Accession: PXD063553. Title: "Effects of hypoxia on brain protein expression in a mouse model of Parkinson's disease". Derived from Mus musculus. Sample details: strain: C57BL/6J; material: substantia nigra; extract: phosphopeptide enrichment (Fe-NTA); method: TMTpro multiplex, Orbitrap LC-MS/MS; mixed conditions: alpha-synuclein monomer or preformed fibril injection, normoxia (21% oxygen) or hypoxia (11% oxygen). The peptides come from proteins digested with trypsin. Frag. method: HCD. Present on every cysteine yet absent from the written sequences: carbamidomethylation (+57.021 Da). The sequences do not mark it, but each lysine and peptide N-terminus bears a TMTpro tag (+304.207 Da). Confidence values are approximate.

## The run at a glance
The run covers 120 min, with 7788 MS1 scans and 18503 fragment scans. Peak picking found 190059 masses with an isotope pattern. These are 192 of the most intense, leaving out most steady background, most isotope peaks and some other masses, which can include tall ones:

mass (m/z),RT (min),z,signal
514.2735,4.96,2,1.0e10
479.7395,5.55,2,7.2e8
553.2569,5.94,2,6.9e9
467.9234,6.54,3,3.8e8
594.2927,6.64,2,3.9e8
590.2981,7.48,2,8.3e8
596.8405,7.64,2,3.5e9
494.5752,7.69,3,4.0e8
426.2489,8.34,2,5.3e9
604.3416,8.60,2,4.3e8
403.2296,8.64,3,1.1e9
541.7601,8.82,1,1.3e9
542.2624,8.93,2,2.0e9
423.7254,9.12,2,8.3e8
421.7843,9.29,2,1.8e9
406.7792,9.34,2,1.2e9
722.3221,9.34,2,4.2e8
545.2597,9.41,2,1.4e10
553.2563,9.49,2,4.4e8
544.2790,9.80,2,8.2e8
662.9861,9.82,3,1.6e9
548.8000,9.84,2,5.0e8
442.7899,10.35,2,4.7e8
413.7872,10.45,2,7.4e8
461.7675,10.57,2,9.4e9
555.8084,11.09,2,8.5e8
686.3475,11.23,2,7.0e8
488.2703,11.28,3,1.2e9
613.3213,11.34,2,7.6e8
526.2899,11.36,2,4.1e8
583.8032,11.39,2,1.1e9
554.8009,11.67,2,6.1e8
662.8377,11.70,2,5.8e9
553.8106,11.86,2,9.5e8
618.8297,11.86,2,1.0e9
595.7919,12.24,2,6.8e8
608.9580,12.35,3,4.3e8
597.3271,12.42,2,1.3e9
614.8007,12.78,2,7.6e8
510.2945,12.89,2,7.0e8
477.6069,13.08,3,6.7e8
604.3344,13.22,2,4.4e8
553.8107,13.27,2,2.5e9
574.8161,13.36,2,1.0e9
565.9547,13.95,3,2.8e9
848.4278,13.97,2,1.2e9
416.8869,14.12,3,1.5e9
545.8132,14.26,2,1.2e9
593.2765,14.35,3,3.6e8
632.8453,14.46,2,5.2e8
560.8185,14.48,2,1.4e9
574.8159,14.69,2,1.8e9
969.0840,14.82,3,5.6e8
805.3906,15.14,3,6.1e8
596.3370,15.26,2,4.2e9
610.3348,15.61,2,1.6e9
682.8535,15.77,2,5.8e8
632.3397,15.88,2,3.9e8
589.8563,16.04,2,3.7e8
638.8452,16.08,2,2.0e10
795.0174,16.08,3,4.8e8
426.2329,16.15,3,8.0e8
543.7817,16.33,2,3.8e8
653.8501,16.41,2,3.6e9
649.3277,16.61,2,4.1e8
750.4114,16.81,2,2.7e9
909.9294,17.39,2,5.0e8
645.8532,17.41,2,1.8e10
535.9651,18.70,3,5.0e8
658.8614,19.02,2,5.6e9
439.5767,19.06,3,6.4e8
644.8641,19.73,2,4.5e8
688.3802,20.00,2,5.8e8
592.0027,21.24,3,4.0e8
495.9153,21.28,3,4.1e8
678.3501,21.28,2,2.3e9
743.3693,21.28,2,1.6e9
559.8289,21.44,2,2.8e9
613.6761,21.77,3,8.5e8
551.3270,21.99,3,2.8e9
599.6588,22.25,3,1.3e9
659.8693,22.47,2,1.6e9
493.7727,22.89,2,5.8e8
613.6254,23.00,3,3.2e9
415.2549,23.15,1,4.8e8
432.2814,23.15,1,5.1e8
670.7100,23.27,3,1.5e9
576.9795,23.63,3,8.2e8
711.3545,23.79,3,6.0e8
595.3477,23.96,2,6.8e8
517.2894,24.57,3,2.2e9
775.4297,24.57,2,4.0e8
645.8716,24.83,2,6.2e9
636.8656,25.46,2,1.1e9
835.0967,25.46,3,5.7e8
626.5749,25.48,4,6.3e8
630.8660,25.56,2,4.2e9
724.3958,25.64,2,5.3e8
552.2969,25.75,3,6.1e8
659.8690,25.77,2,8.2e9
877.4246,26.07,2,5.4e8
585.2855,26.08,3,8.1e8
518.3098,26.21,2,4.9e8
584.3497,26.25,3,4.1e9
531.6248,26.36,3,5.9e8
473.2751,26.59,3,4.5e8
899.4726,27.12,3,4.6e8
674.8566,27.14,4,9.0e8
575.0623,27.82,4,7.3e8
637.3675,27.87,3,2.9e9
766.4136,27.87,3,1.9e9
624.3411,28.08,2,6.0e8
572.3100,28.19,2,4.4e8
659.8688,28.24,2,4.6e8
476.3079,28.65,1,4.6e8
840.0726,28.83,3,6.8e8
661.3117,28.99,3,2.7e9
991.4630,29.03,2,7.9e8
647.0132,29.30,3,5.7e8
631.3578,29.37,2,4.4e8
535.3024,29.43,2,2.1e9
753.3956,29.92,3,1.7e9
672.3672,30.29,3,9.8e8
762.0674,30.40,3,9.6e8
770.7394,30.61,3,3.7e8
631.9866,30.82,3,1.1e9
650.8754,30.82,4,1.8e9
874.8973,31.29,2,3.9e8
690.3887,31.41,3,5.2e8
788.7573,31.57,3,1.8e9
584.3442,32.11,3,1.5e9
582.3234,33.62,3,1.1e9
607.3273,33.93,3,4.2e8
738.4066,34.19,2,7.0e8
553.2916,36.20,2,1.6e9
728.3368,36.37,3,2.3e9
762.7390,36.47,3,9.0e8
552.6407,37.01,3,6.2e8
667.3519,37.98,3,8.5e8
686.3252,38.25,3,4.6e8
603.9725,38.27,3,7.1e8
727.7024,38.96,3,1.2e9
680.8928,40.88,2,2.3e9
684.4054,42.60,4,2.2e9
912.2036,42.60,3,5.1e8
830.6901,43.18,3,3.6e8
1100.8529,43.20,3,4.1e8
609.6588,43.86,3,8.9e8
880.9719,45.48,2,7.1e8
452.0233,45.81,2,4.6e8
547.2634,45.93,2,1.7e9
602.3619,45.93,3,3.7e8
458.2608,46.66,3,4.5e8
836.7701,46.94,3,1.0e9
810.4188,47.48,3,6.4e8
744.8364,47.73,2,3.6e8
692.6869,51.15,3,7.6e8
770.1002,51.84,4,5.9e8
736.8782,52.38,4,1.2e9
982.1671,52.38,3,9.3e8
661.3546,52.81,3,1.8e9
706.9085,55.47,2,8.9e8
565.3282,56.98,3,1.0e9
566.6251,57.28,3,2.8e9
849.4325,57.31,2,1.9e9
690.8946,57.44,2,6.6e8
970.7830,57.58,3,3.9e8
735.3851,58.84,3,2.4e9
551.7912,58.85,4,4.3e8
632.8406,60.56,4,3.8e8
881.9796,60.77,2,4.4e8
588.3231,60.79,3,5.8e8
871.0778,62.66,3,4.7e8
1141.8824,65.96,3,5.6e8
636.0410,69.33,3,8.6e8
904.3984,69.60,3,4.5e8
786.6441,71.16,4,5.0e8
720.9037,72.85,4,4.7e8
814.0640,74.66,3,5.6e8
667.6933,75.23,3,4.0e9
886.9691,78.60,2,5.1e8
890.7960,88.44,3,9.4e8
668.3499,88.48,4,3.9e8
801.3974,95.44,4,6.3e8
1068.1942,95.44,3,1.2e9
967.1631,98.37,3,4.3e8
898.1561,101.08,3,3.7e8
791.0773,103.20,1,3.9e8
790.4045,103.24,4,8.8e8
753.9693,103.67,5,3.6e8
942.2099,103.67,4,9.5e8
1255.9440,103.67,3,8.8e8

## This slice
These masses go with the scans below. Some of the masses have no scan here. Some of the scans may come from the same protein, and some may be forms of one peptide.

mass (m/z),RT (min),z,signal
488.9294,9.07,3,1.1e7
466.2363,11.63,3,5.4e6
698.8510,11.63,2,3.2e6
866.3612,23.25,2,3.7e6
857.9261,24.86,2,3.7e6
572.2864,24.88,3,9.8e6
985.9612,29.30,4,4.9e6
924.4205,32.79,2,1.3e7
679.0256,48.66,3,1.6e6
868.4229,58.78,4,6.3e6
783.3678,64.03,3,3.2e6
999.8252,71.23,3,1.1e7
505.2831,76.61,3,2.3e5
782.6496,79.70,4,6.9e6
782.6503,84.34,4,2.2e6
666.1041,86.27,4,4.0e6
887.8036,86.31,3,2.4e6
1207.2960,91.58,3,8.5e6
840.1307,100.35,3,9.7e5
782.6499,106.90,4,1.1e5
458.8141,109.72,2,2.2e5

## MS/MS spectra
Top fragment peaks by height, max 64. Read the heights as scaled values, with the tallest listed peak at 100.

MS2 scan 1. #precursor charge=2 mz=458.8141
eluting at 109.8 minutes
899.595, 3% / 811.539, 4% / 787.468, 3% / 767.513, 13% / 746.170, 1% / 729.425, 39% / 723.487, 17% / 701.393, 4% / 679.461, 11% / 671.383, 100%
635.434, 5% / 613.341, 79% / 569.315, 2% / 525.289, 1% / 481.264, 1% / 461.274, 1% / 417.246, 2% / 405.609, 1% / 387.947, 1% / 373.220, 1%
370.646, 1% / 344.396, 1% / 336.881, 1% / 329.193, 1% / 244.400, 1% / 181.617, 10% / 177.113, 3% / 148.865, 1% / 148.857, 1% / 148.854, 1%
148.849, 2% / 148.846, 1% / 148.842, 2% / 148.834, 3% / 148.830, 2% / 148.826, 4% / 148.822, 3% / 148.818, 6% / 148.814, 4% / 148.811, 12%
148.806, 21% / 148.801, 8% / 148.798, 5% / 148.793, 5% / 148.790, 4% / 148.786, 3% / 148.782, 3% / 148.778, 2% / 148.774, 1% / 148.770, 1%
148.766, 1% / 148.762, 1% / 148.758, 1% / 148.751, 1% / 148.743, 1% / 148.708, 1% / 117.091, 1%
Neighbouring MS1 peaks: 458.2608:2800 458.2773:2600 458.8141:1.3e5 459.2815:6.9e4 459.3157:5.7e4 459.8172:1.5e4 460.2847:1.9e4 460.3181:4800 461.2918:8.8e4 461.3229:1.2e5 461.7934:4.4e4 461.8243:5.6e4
Marked peaks: none made
Proposed peptides: not identified

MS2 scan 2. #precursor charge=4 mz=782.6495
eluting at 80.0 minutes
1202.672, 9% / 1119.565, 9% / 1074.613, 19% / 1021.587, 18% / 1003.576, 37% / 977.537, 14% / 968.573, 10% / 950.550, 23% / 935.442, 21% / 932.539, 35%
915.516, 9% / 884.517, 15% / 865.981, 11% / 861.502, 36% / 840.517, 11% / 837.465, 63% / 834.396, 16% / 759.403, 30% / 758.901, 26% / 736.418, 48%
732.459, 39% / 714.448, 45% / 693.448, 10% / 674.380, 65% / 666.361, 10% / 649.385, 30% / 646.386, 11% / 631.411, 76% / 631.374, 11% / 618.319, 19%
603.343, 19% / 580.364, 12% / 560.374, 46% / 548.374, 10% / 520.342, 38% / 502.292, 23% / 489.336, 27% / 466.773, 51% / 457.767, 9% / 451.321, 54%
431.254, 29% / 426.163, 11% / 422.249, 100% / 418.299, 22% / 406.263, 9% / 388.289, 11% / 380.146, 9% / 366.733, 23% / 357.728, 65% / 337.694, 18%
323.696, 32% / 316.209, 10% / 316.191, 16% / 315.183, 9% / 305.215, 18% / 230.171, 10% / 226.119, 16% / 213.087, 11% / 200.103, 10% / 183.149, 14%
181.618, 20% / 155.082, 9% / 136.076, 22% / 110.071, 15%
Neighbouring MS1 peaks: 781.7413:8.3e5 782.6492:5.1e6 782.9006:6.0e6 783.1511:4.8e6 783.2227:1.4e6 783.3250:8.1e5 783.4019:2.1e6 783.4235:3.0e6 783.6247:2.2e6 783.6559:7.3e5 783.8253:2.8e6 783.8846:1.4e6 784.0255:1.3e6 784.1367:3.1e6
Marked peaks:
mz,ion
451.321,y1 +K
618.319,y2 +S(+79.97)
834.396,y4 +SE
935.442,y5 +T
1119.565,y7 +AI
418.299,b1 +I
489.336,b2 +A
560.374,b3 +A
631.411,b4 +A
732.459,b5 +T
861.502,b6 +E
932.539,b7 +A
1003.576,b8 +A
1074.613,b9 +A
1202.672,b10 +Q
520.342,y2-H3PO4
649.385,y3-H3PO4
736.418,y4-H3PO4
837.465,y5-H3PO4
950.550,y6-H3PO4
1021.587,y7-H3PO4
714.448,b5-H2O
200.103,int. AQ
380.146,int. SEY
136.076,imm Y
305.215,intact tag
Proposed peptides: {"IAAATEAAAQENASEYLAITSES(+79.97)K": 0.99}

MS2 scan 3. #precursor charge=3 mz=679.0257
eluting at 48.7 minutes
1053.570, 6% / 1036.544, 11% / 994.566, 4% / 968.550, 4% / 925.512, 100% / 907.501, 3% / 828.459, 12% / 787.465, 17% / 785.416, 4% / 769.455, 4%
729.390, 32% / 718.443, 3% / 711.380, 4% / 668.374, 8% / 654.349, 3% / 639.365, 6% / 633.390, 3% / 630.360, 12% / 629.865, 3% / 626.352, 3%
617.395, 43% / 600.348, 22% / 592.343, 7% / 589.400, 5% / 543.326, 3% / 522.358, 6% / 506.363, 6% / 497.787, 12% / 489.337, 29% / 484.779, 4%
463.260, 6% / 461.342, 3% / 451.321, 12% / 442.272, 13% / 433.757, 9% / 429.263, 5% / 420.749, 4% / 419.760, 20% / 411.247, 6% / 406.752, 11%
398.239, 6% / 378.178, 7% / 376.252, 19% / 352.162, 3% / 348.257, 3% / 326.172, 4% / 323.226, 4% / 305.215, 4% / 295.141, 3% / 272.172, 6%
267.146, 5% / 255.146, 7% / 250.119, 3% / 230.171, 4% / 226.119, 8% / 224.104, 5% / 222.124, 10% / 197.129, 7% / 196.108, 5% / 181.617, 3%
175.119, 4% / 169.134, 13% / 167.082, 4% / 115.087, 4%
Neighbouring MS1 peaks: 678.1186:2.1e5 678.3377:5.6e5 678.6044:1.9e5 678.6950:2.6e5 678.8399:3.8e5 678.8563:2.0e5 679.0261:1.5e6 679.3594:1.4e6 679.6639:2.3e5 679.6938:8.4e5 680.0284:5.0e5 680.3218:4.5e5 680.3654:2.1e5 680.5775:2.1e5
Marked peaks:
mz,ion
175.119,y1 +R
272.172,y2 +P
543.326,y5 +TGL
600.348,y6 +G
729.390,y7 +E
828.459,y8 +V
925.512,y9 +P
463.260,y9++
1053.570,y10 +Q
376.252,b1 +A
489.337,b2 +L
617.395,b3 +Q
718.443,b4 +T
255.146,y2-NH3
711.380,y7-H2O
907.501,y9-H2O
1036.544,y10-NH3
787.465,b5-H3PO4
348.257,a1
461.342,a2
589.400,a3
169.134,int. PV-CO
197.129,int. PV
226.119,int. PQ
326.172,int. PVE
305.215,intact tag
Proposed peptides: {"ALQTS(+79.97)PQPVEGTGLPR": 0.98}

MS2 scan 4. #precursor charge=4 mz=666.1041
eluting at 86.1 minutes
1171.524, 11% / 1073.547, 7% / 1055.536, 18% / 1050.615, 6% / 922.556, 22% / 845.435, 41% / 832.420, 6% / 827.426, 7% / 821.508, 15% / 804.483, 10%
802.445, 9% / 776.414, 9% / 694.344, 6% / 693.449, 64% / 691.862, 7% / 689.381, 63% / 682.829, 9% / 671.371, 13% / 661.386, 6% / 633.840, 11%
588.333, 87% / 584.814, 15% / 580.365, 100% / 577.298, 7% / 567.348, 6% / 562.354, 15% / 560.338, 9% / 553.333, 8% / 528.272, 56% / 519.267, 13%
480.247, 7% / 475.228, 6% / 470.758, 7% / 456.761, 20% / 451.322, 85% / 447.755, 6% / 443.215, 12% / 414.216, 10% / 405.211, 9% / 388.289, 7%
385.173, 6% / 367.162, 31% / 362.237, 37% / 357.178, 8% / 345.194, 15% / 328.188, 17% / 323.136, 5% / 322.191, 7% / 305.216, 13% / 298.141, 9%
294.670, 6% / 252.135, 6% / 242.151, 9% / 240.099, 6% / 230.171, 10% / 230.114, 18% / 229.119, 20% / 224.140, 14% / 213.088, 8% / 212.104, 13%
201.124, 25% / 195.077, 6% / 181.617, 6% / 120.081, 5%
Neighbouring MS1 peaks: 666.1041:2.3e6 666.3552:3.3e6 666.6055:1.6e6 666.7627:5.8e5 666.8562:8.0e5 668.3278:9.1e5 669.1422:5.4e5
Marked peaks:
mz,ion
451.322,y1 +K
580.365,y2 +E
693.449,y3 +L
821.508,y4 +Q
922.556,y5 +T
1050.615,y6 +Q
362.237,b1 +G
588.333,b3 +PE
689.381,b4 +T
776.414,b5 +S
1171.524,b8 +S(+79.97)LD
562.354,y2-H2O
804.483,y4-NH3
671.371,b4-H2O
845.435,b6-H3PO4
1073.547,b8-H3PO4
560.338,a3
661.386,a4
201.124,int. LD-CO
212.104,int. QT-H2O
229.119,int. LD
230.114,int. QT
242.151,int. IQ
328.188,int. DLV
357.178,int. DIQ
443.215,int. DLVD
305.216,intact tag
Proposed peptides: {"GPETSS(+79.97)LDLVDIQTQLEK": 0.95, "GPETS(+79.97)SLDLVDIQTQLEK": 0.05}

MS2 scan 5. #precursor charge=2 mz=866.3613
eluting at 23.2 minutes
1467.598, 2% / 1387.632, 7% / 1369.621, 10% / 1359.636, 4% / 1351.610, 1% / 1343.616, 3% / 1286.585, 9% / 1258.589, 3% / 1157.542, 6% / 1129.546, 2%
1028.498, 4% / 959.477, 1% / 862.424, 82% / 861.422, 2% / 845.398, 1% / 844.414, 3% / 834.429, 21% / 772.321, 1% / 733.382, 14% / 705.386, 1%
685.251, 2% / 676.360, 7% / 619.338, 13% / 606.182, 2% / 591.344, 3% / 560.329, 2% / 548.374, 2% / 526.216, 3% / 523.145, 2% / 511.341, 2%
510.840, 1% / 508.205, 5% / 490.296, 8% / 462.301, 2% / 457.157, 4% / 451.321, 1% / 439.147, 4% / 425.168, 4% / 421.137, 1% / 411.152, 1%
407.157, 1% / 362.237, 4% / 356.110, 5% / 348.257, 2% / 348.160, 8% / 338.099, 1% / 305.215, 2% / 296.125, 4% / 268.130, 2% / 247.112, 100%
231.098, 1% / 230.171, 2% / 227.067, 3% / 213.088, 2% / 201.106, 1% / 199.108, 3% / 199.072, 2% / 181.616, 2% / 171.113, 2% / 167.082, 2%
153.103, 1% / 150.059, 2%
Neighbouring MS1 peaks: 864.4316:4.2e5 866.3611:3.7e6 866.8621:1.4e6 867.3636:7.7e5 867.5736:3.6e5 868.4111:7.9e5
Marked peaks:
mz,ion
150.059,y1 +M
247.112,y2 +P
348.160,y3 +T
362.237,b1 +G
490.296,b2 +Q
619.338,b3 +E
676.360,b4 +G
733.382,b5 +G
862.424,b6 +E
959.477,b7 +P
772.321,y7-H3PO4
844.414,b6-H2O
845.398,b6-NH3
1028.498,b8-H3PO4
1157.542,b9-H3PO4
1286.585,b10-H3PO4
1387.632,b11-H3PO4
1467.598,b11-H2O
462.301,a2
591.344,a3
705.386,a5
834.429,a6
171.113,int. TP-CO
199.108,int. TP
213.088,int. ET-H2O
231.098,int. ET
523.145,int. EPS(+79.97)E
305.215,intact tag
Proposed peptides: {"GQEGGEPS(+79.97)EETPM": 0.99}

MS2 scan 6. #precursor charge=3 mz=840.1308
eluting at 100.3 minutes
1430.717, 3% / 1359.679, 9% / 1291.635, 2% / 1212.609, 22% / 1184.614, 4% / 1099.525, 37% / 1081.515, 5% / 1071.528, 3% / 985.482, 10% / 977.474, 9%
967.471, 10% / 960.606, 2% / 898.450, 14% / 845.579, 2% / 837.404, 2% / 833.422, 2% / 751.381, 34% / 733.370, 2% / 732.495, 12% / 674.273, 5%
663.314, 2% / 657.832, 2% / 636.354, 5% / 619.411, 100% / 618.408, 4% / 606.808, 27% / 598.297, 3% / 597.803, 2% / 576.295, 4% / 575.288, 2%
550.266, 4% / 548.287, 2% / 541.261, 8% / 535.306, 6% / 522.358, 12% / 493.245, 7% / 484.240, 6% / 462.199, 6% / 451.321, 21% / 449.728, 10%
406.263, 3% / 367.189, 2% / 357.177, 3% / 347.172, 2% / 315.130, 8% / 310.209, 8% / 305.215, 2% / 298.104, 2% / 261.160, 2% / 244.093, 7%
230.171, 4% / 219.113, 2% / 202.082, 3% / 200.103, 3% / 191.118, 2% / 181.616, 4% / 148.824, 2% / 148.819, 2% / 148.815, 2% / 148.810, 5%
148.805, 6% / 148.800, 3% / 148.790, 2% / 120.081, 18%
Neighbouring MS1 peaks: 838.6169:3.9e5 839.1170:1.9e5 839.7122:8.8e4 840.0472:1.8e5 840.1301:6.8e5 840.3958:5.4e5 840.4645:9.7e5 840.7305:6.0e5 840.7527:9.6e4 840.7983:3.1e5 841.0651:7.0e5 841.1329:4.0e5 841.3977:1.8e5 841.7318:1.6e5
Marked peaks:
mz,ion
451.321,y1 +K
522.358,y2 +A
619.411,y3 +P
310.209,y3++
732.495,y4 +L
845.579,y5 +L
960.606,y6 +D
406.263,b1 +T
535.306,b2 +E
636.354,b3 +T
751.381,b4 +D
898.450,b5 +F
985.482,b6 +S
1099.525,b7 +N
1212.609,b8 +L
1359.679,b9 +F
1430.717,b10 +A
733.370,b4-H2O
967.471,b6-H2O
1081.515,b7-H2O
1071.528,a7
1184.614,a8
191.118,int. FA-CO
200.103,int. AQ
202.082,int. SN
219.113,int. FA
244.093,int. QD
261.160,int. LF
315.130,int. AQD
347.172,int. FAQ
357.177,int. QDL
462.199,int. FAQD
120.081,imm F
305.215,intact tag
Proposed peptides: {"TETDFSNLFAQDLLPAK": 0.99}

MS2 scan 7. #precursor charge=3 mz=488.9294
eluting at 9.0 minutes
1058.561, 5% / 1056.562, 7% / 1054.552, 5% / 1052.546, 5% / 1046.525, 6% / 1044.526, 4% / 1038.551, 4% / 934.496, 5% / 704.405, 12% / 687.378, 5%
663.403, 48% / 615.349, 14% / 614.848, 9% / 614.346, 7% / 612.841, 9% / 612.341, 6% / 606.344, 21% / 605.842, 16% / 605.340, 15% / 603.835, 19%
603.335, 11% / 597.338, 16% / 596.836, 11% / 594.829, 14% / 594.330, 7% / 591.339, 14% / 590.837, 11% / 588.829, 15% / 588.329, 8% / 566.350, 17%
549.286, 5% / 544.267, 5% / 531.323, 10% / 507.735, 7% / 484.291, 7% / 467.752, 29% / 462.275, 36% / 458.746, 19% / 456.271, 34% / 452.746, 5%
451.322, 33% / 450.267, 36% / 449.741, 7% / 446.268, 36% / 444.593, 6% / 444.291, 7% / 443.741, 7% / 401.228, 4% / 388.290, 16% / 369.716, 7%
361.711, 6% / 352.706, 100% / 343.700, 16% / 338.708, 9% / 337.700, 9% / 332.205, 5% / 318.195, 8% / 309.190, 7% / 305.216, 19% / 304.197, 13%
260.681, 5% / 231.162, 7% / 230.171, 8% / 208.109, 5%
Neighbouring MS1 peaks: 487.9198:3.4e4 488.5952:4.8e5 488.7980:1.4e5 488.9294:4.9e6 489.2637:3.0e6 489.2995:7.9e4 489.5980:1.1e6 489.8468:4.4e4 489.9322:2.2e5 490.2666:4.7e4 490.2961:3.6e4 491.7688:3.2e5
Marked peaks:
mz,ion
451.322,y1 +K
566.350,y2 +D
663.403,y3 +P
332.205,y3++
231.162,b1++ +R
318.195,b3++ +SS
507.735,b6++ +S(+79.97)PD
531.323,b2-NH3
309.190,b3-H2O++
704.405,b4-H3PO4
352.706,b4-H3PO4++
401.228,b5-H3PO4++
458.746,b6-H3PO4++
456.271,p-H3PO4+++
305.216,intact tag
Proposed peptides: {"RSSS(+79.97)PDK": 0.75, "RSS(+79.97)SPDK": 0.25}

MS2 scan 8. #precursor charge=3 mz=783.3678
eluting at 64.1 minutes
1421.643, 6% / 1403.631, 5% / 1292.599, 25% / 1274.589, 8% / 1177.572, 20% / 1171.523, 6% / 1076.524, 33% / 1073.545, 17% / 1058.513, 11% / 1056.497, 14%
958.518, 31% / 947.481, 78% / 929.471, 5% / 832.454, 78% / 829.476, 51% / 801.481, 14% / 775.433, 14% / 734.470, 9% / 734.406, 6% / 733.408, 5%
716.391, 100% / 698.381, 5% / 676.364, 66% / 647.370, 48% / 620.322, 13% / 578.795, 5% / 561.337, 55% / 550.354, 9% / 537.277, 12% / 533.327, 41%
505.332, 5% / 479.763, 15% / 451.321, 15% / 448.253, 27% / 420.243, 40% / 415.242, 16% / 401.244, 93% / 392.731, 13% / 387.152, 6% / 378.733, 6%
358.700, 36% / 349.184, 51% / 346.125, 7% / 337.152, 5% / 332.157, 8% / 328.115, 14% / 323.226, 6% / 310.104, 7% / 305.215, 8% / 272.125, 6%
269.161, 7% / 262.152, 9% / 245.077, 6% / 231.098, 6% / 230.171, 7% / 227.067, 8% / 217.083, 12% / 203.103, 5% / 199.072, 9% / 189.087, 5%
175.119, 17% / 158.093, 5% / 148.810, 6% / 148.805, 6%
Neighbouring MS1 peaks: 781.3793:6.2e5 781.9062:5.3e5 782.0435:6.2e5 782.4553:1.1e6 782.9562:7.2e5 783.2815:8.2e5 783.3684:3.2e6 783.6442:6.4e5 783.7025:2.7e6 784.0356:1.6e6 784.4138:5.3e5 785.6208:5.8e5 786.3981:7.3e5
Marked peaks:
mz,ion
175.119,y1 +R
262.152,y2 +S
349.184,y3 +S
448.253,y4 +V
561.337,y5 +L
676.364,y6 +D
775.433,y7 +V
832.454,y8 +G
947.481,y9 +D
1076.524,y10 +E
1177.572,y11 +T
1292.599,y12 +D
1421.643,y13 +E
420.243,b1 +D
533.327,b2 +L
647.370,b3 +N
1056.497,b6 +S(+79.97)LE
1171.523,b7 +D
158.093,y1-NH3
332.157,y3-NH3
929.471,y9-H2O
1058.513,y10-H2O
1274.589,y12-H2O
1403.631,y13-H2O
716.391,b4-H3PO4
829.476,b5-H3PO4
958.518,b6-H3PO4
1073.545,b7-H3PO4
505.332,a2
189.087,int. DT-CO
199.072,int. DT-H2O
203.103,int. TE-CO
217.083,int. DT
227.067,int. ED-H2O
231.098,int. TE
245.077,int. ED
272.125,int. DGV
328.115,int. EDT-H2O
346.125,int. EDT
387.152,int. DGVD
305.215,intact tag
Proposed peptides: {"DLNS(+79.97)LEDTEDGVDLVSSR": 0.99}

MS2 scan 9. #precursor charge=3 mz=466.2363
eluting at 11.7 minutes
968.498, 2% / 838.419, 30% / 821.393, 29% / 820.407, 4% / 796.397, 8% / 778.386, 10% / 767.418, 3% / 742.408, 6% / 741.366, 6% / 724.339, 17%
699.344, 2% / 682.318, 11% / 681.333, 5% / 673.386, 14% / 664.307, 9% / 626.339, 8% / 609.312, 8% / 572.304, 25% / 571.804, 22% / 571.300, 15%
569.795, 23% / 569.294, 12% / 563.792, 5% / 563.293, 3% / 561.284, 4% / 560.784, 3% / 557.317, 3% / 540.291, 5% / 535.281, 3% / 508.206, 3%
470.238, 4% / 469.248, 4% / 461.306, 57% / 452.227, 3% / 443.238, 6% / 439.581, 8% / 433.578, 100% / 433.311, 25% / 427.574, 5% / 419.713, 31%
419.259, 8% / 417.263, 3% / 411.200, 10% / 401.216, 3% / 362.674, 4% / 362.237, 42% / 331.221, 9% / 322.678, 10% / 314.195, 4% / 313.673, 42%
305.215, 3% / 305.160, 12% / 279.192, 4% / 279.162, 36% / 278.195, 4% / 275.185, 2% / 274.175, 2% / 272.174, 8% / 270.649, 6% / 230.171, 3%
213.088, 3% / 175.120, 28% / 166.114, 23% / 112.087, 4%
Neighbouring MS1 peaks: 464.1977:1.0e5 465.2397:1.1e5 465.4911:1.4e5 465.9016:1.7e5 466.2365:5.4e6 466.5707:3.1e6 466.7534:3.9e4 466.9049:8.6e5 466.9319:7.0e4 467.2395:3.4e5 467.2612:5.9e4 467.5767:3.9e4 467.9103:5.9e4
Marked peaks:
mz,ion
175.120,y1 +R
331.221,y2 +R
166.114,y2++
557.317,y4 +PE
279.162,y4++
362.237,b1 +G
461.306,b2 +V
673.386,b4 +PD
314.195,y2-NH3
443.238,y3-NH3
540.291,y4-NH3
270.649,y4-NH3++
626.339,y5-H3PO4
313.673,y5-H3PO4++
741.366,y6-H3PO4
838.419,y7-H3PO4
419.713,y7-H3PO4++
469.248,y8-H3PO4++
742.408,b5-H3PO4
968.498,b7-H3PO4
433.311,a2
433.578,p-H3PO4+++
213.088,int. PD
112.087,imm R-NH3
305.215,intact tag
Proposed peptides: {"GVPDS(+79.97)PERR": 0.99}

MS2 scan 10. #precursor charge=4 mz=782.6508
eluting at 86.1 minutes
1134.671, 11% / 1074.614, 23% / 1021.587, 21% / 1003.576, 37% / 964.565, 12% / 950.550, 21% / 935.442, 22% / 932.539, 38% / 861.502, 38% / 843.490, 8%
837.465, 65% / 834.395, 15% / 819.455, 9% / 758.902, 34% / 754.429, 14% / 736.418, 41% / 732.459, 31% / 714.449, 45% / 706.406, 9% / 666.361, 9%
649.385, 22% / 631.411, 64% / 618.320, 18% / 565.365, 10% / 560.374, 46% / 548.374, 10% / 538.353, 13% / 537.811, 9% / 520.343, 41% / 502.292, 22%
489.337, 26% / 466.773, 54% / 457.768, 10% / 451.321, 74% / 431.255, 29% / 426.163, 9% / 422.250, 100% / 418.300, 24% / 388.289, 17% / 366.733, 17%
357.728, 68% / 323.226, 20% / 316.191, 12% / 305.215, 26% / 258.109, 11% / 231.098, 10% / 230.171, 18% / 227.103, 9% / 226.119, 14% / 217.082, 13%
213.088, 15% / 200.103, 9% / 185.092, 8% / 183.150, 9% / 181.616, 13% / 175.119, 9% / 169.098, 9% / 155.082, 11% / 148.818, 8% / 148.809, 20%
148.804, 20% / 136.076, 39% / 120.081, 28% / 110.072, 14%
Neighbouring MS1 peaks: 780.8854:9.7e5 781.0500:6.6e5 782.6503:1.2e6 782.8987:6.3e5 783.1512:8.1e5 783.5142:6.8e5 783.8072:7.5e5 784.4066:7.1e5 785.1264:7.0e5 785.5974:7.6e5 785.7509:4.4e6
The same precursor as scan 2, but 6 min later. Recurring here: that scan's b6, b7, b8, b9, y1, y2, y4 and y5.
Marked peaks:
mz,ion
451.321,y1 +K
618.320,y2 +S(+79.97)
834.395,y4 +SE
935.442,y5 +T
418.300,b1 +I
489.337,b2 +A
560.374,b3 +A
631.411,b4 +A
732.459,b5 +T
861.502,b6 +E
932.539,b7 +A
1003.576,b8 +A
1074.614,b9 +A
520.343,y2-H3PO4
649.385,y3-H3PO4
736.418,y4-H3PO4
837.465,y5-H3PO4
950.550,y6-H3PO4
1021.587,y7-H3PO4
1134.671,y8-H3PO4
714.449,b5-H2O
843.490,b6-H2O
200.103,int. AQ
213.088,int. TE-H2O
217.082,int. SE
231.098,int. TE
258.109,int. QE
136.076,imm Y
305.215,intact tag
Proposed peptides: {"IAAATEAAAQENASEYLAITSES(+79.97)K": 0.98}

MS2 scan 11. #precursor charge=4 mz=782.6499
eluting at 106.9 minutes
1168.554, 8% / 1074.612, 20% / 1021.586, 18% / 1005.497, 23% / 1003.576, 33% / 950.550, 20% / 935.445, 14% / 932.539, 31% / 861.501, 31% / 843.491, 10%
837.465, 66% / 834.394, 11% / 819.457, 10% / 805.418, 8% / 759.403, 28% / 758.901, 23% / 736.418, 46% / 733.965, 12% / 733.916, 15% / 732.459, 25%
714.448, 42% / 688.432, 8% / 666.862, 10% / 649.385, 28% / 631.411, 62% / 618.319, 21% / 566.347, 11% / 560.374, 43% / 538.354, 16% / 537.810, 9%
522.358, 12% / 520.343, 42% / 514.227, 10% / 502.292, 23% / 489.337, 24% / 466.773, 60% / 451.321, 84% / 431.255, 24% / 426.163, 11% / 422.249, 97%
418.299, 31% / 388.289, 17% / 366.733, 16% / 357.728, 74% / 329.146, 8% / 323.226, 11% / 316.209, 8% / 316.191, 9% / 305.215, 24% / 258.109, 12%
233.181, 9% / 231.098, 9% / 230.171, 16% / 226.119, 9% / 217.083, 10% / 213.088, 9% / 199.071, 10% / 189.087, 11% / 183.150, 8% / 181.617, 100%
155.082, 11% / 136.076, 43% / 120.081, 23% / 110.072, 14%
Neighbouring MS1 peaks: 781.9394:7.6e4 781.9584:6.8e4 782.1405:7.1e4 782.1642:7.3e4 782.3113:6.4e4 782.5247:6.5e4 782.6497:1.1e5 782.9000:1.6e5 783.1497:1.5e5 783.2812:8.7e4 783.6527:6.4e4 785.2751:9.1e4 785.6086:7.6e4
Same precursor as scan 2, but 27 min later. Shared peaks include scan 2's b6, b7, b8, b9, y1, y2, y4 and y5.
Marked peaks:
mz,ion
451.321,y1 +K
618.319,y2 +S(+79.97)
834.394,y4 +SE
935.445,y5 +T
418.299,b1 +I
489.337,b2 +A
560.374,b3 +A
631.411,b4 +A
732.459,b5 +T
861.501,b6 +E
932.539,b7 +A
1003.576,b8 +A
1074.612,b9 +A
520.343,y2-H3PO4
649.385,y3-H3PO4
736.418,y4-H3PO4
837.465,y5-H3PO4
950.550,y6-H3PO4
1021.586,y7-H3PO4
714.448,b5-H2O
843.491,b6-H2O
189.087,int. TS
199.071,int. SE-H2O
213.088,int. TE-H2O
217.083,int. SE
231.098,int. TE
258.109,int. QE
329.146,int. AQE
136.076,imm Y
305.215,intact tag
Proposed peptides: {"IAAATEAAAQENASEYLAITSES(+79.97)K": 0.98}

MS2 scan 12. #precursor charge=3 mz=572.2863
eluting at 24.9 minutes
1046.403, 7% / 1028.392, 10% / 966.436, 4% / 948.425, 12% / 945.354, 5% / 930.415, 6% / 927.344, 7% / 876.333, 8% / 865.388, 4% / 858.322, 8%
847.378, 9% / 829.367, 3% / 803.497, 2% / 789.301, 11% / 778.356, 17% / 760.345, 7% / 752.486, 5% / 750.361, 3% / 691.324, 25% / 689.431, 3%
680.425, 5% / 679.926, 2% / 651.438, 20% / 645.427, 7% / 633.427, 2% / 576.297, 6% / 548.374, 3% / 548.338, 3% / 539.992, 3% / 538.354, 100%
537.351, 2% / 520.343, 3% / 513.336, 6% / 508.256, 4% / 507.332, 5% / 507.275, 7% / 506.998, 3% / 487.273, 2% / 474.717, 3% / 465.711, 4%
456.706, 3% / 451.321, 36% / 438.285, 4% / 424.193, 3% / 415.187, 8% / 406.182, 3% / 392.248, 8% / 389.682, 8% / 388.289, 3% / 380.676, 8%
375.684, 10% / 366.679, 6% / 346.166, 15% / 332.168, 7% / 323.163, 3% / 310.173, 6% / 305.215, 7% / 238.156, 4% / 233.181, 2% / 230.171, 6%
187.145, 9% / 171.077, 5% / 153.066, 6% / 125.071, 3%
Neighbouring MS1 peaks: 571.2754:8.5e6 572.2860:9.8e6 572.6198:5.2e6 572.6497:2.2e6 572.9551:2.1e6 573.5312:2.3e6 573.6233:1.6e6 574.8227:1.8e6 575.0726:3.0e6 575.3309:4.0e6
Marked peaks:
mz,ion
451.321,y1 +K
538.354,y2 +S
651.438,y3 +L
752.486,y4 +T
392.248,b1 +S
507.275,b2 +D
789.301,b4 +S(+79.97)D
876.333,b5 +S
520.343,y2-H2O
633.427,y3-H2O
576.297,b3-H3PO4
691.324,b4-H3PO4
778.356,b5-H3PO4
858.322,b5-H2O
865.388,b6-H3PO4
945.354,b6-H2O
966.436,b7-H3PO4
1046.403,b7-H2O
305.215,intact tag
Proposed peptides: {"SDS(+79.97)DSSTLSK": 0.99}

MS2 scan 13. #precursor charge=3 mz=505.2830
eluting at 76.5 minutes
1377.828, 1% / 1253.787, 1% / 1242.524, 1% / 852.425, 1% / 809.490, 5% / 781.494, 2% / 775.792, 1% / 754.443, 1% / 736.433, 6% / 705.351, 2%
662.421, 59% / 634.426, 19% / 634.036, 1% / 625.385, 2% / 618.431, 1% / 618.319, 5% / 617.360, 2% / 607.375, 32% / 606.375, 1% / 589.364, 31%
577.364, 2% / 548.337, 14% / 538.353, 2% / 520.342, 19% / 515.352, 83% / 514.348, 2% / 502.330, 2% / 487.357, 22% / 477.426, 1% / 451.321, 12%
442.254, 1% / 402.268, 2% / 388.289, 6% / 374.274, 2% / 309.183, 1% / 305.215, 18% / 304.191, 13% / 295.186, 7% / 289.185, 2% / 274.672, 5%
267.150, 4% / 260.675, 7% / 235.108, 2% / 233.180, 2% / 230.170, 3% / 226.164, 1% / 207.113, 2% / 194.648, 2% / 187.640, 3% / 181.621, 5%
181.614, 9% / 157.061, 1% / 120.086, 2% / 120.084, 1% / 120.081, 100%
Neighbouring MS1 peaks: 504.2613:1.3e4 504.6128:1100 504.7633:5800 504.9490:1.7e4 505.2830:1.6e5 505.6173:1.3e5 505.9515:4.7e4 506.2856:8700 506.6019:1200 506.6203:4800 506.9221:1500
Marked peaks:
mz,ion
451.321,y1 +K
226.164,y1++
538.353,y2 +S
705.351,y3 +S(+79.97)
852.425,y4 +F
402.268,b1 +P
515.352,b2 +L
662.421,b3 +F
809.490,b4 +F
520.342,y2-H2O
260.675,y2-H2O++
607.375,y3-H3PO4
304.191,y3-H3PO4++
754.443,y4-H3PO4
374.274,a1
487.357,a2
634.426,a3
781.494,a4
120.081,imm F
305.215,intact tag
Proposed peptides: {"PLFFS(+79.97)SK": 0.90}

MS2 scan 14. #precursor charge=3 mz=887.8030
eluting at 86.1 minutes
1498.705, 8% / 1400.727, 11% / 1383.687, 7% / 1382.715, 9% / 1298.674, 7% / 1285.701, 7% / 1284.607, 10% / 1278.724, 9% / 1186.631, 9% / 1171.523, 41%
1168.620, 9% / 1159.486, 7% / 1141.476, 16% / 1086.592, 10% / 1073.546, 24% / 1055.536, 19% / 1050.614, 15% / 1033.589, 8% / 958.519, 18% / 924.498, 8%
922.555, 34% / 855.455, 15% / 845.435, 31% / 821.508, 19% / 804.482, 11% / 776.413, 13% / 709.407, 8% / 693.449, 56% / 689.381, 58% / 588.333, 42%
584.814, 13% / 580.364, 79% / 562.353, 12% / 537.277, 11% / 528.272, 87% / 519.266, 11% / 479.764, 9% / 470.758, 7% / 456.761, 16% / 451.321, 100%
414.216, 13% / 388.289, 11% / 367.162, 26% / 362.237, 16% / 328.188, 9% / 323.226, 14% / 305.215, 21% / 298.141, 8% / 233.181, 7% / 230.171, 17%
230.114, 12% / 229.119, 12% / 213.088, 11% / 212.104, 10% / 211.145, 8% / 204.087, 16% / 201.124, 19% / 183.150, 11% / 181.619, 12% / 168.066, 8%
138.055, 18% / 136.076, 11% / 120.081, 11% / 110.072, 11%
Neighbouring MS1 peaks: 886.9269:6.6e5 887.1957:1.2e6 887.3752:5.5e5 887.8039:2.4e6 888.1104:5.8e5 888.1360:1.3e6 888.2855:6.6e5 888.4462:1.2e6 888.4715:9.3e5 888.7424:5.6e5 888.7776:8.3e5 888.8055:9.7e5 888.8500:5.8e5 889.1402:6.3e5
The same neutral mass as scan 4, in a different charge state and at about the same time. Recurring here: scan 4's b5, b8, y1, y2, y3, y4, y5 and y6.
Marked peaks:
mz,ion
451.321,y1 +K
580.364,y2 +E
693.449,y3 +L
821.508,y4 +Q
922.555,y5 +T
1050.614,y6 +Q
1278.724,y8 +DI
362.237,b1 +G
588.333,b3 +PE
689.381,b4 +T
776.413,b5 +S
1171.523,b8 +S(+79.97)LD
1284.607,b9 +L
1383.687,b10 +V
1498.705,b11 +D
562.353,y2-H2O
804.482,y4-NH3
1033.589,y6-NH3
845.435,b6-H3PO4
958.519,b7-H3PO4
1073.546,b8-H3PO4
1186.631,b9-H3PO4
1285.701,b10-H3PO4
1400.727,b11-H3PO4
201.124,int. LD-CO
212.104,int. QT-H2O
229.119,int. LD
230.114,int. QT
328.188,int. DLV
305.215,intact tag
Proposed peptides: {"GPETSS(+79.97)LDLVDIQTQLEK": 0.95}

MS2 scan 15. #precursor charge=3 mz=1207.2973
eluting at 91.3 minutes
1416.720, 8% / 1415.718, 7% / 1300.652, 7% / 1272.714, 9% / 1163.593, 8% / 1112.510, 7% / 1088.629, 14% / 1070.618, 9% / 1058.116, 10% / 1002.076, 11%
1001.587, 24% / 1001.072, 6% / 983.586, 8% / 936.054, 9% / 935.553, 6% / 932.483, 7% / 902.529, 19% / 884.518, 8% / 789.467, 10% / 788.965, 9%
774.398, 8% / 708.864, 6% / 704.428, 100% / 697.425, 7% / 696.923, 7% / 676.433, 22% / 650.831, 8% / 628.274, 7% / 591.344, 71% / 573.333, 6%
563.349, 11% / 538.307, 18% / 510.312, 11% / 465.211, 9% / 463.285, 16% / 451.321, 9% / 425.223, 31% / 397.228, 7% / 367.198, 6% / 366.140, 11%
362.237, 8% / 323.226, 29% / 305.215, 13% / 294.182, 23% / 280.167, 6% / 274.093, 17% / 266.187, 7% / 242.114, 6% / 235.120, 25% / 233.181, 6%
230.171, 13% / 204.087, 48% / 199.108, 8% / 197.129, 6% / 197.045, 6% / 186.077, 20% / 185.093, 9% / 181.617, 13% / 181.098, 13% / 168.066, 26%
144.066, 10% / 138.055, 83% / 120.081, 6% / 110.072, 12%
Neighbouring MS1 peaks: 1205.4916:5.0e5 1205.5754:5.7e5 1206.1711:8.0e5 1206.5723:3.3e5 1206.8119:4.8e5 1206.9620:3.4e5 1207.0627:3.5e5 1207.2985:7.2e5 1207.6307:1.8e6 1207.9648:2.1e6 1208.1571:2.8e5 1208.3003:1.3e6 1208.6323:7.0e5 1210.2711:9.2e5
Marked peaks: none made
Proposed peptides: no peptide assigned

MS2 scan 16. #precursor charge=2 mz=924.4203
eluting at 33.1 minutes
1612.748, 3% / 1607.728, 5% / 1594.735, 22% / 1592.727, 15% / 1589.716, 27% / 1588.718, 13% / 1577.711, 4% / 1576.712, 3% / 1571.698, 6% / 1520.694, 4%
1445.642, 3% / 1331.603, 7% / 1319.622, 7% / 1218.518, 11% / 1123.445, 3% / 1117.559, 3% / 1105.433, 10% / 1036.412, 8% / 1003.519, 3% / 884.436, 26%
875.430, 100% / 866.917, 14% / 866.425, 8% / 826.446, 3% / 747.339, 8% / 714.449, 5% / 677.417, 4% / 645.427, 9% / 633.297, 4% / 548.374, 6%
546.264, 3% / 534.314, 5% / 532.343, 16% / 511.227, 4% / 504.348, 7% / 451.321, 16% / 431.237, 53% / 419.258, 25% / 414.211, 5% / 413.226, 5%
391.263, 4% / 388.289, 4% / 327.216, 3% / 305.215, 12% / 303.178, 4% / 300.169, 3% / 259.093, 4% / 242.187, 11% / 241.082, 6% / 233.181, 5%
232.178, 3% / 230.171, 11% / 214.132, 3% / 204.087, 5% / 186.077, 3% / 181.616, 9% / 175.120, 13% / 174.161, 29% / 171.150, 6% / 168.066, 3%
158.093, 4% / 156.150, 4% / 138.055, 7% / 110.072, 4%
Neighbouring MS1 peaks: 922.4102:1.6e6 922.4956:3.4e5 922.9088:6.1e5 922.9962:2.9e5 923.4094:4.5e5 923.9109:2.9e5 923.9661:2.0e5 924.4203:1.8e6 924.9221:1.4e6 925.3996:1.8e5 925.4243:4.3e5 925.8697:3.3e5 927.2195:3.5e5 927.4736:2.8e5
Marked peaks:
mz,ion
175.120,y1 +R
303.178,y3 +GA
431.237,y4 +Q
546.264,y5 +D
633.297,y6 +S
747.339,y7 +N
1036.412,y9 +CE
419.258,b1 +N
532.343,b2 +L
645.427,b3 +L
158.093,y1-NH3
413.226,y4-H2O
414.211,y4-NH3
1105.433,y10-H3PO4
1218.518,y11-H3PO4
1331.603,y12-H3PO4
714.449,b4-H3PO4
1003.519,b6-H3PO4
1117.559,b7-H3PO4
1319.622,b9-H3PO4
391.263,a1
504.348,a2
875.430,p-H3PO4++
305.215,intact tag
Proposed peptides: {"NLLS(+79.97)CENSDQGAR": 0.99}

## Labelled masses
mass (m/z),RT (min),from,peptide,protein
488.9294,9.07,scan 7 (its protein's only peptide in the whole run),RSSS(+79.97)PDK (site uncertain),Clasp2 (rests on one peptide)
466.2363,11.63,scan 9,GVPDS(+79.97)PERR,Gad1
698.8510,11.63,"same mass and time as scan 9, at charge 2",GVPDS(+79.97)PERR,Gad1
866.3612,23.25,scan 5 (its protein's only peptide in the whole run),GQEGGEPS(+79.97)EETPM,P2ry12 (rests on one peptide)
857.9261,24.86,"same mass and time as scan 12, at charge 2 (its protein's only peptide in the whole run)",SDS(+79.97)DSSTLSK,Wwc1 (rests on one peptide)
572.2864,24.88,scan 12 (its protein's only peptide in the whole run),SDS(+79.97)DSSTLSK,Wwc1 (rests on one peptide)
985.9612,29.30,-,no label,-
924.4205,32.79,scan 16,NLLS(+79.97)CENSDQGAR,Gad1
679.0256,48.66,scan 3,ALQTS(+79.97)PQPVEGTGLPR,Ppip5k1
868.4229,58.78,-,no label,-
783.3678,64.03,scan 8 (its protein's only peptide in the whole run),DLNS(+79.97)LEDTEDGVDLVSSR,Sytl5 (rests on one peptide)
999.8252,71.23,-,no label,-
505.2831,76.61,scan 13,PLFFS(+79.97)SK,-
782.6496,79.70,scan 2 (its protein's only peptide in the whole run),IAAATEAAAQENASEYLAITSES(+79.97)K,Scn1b (rests on one peptide)
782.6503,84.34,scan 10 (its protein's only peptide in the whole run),IAAATEAAAQENASEYLAITSES(+79.97)K,Scn1b (rests on one peptide)
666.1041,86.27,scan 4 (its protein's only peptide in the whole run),GPETSS(+79.97)LDLVDIQTQLEK (site uncertain),Pex5l (rests on one peptide)
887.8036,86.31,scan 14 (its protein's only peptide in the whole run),GPETSS(+79.97)LDLVDIQTQLEK,Pex5l (rests on one peptide)
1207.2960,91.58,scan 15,no label,-
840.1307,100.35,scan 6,TETDFSNLFAQDLLPAK,Gad1
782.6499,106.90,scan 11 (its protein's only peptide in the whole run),IAAATEAAAQENASEYLAITSES(+79.97)K,Scn1b (rests on one peptide)
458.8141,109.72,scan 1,no label,-

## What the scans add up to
- Scans 6, 9 and 16: 3 peptides of Glutamate decarboxylase 1 (Gad1, P48318). These scans cover residues 74-86, 90-106 and 523-531 of its 593 residues.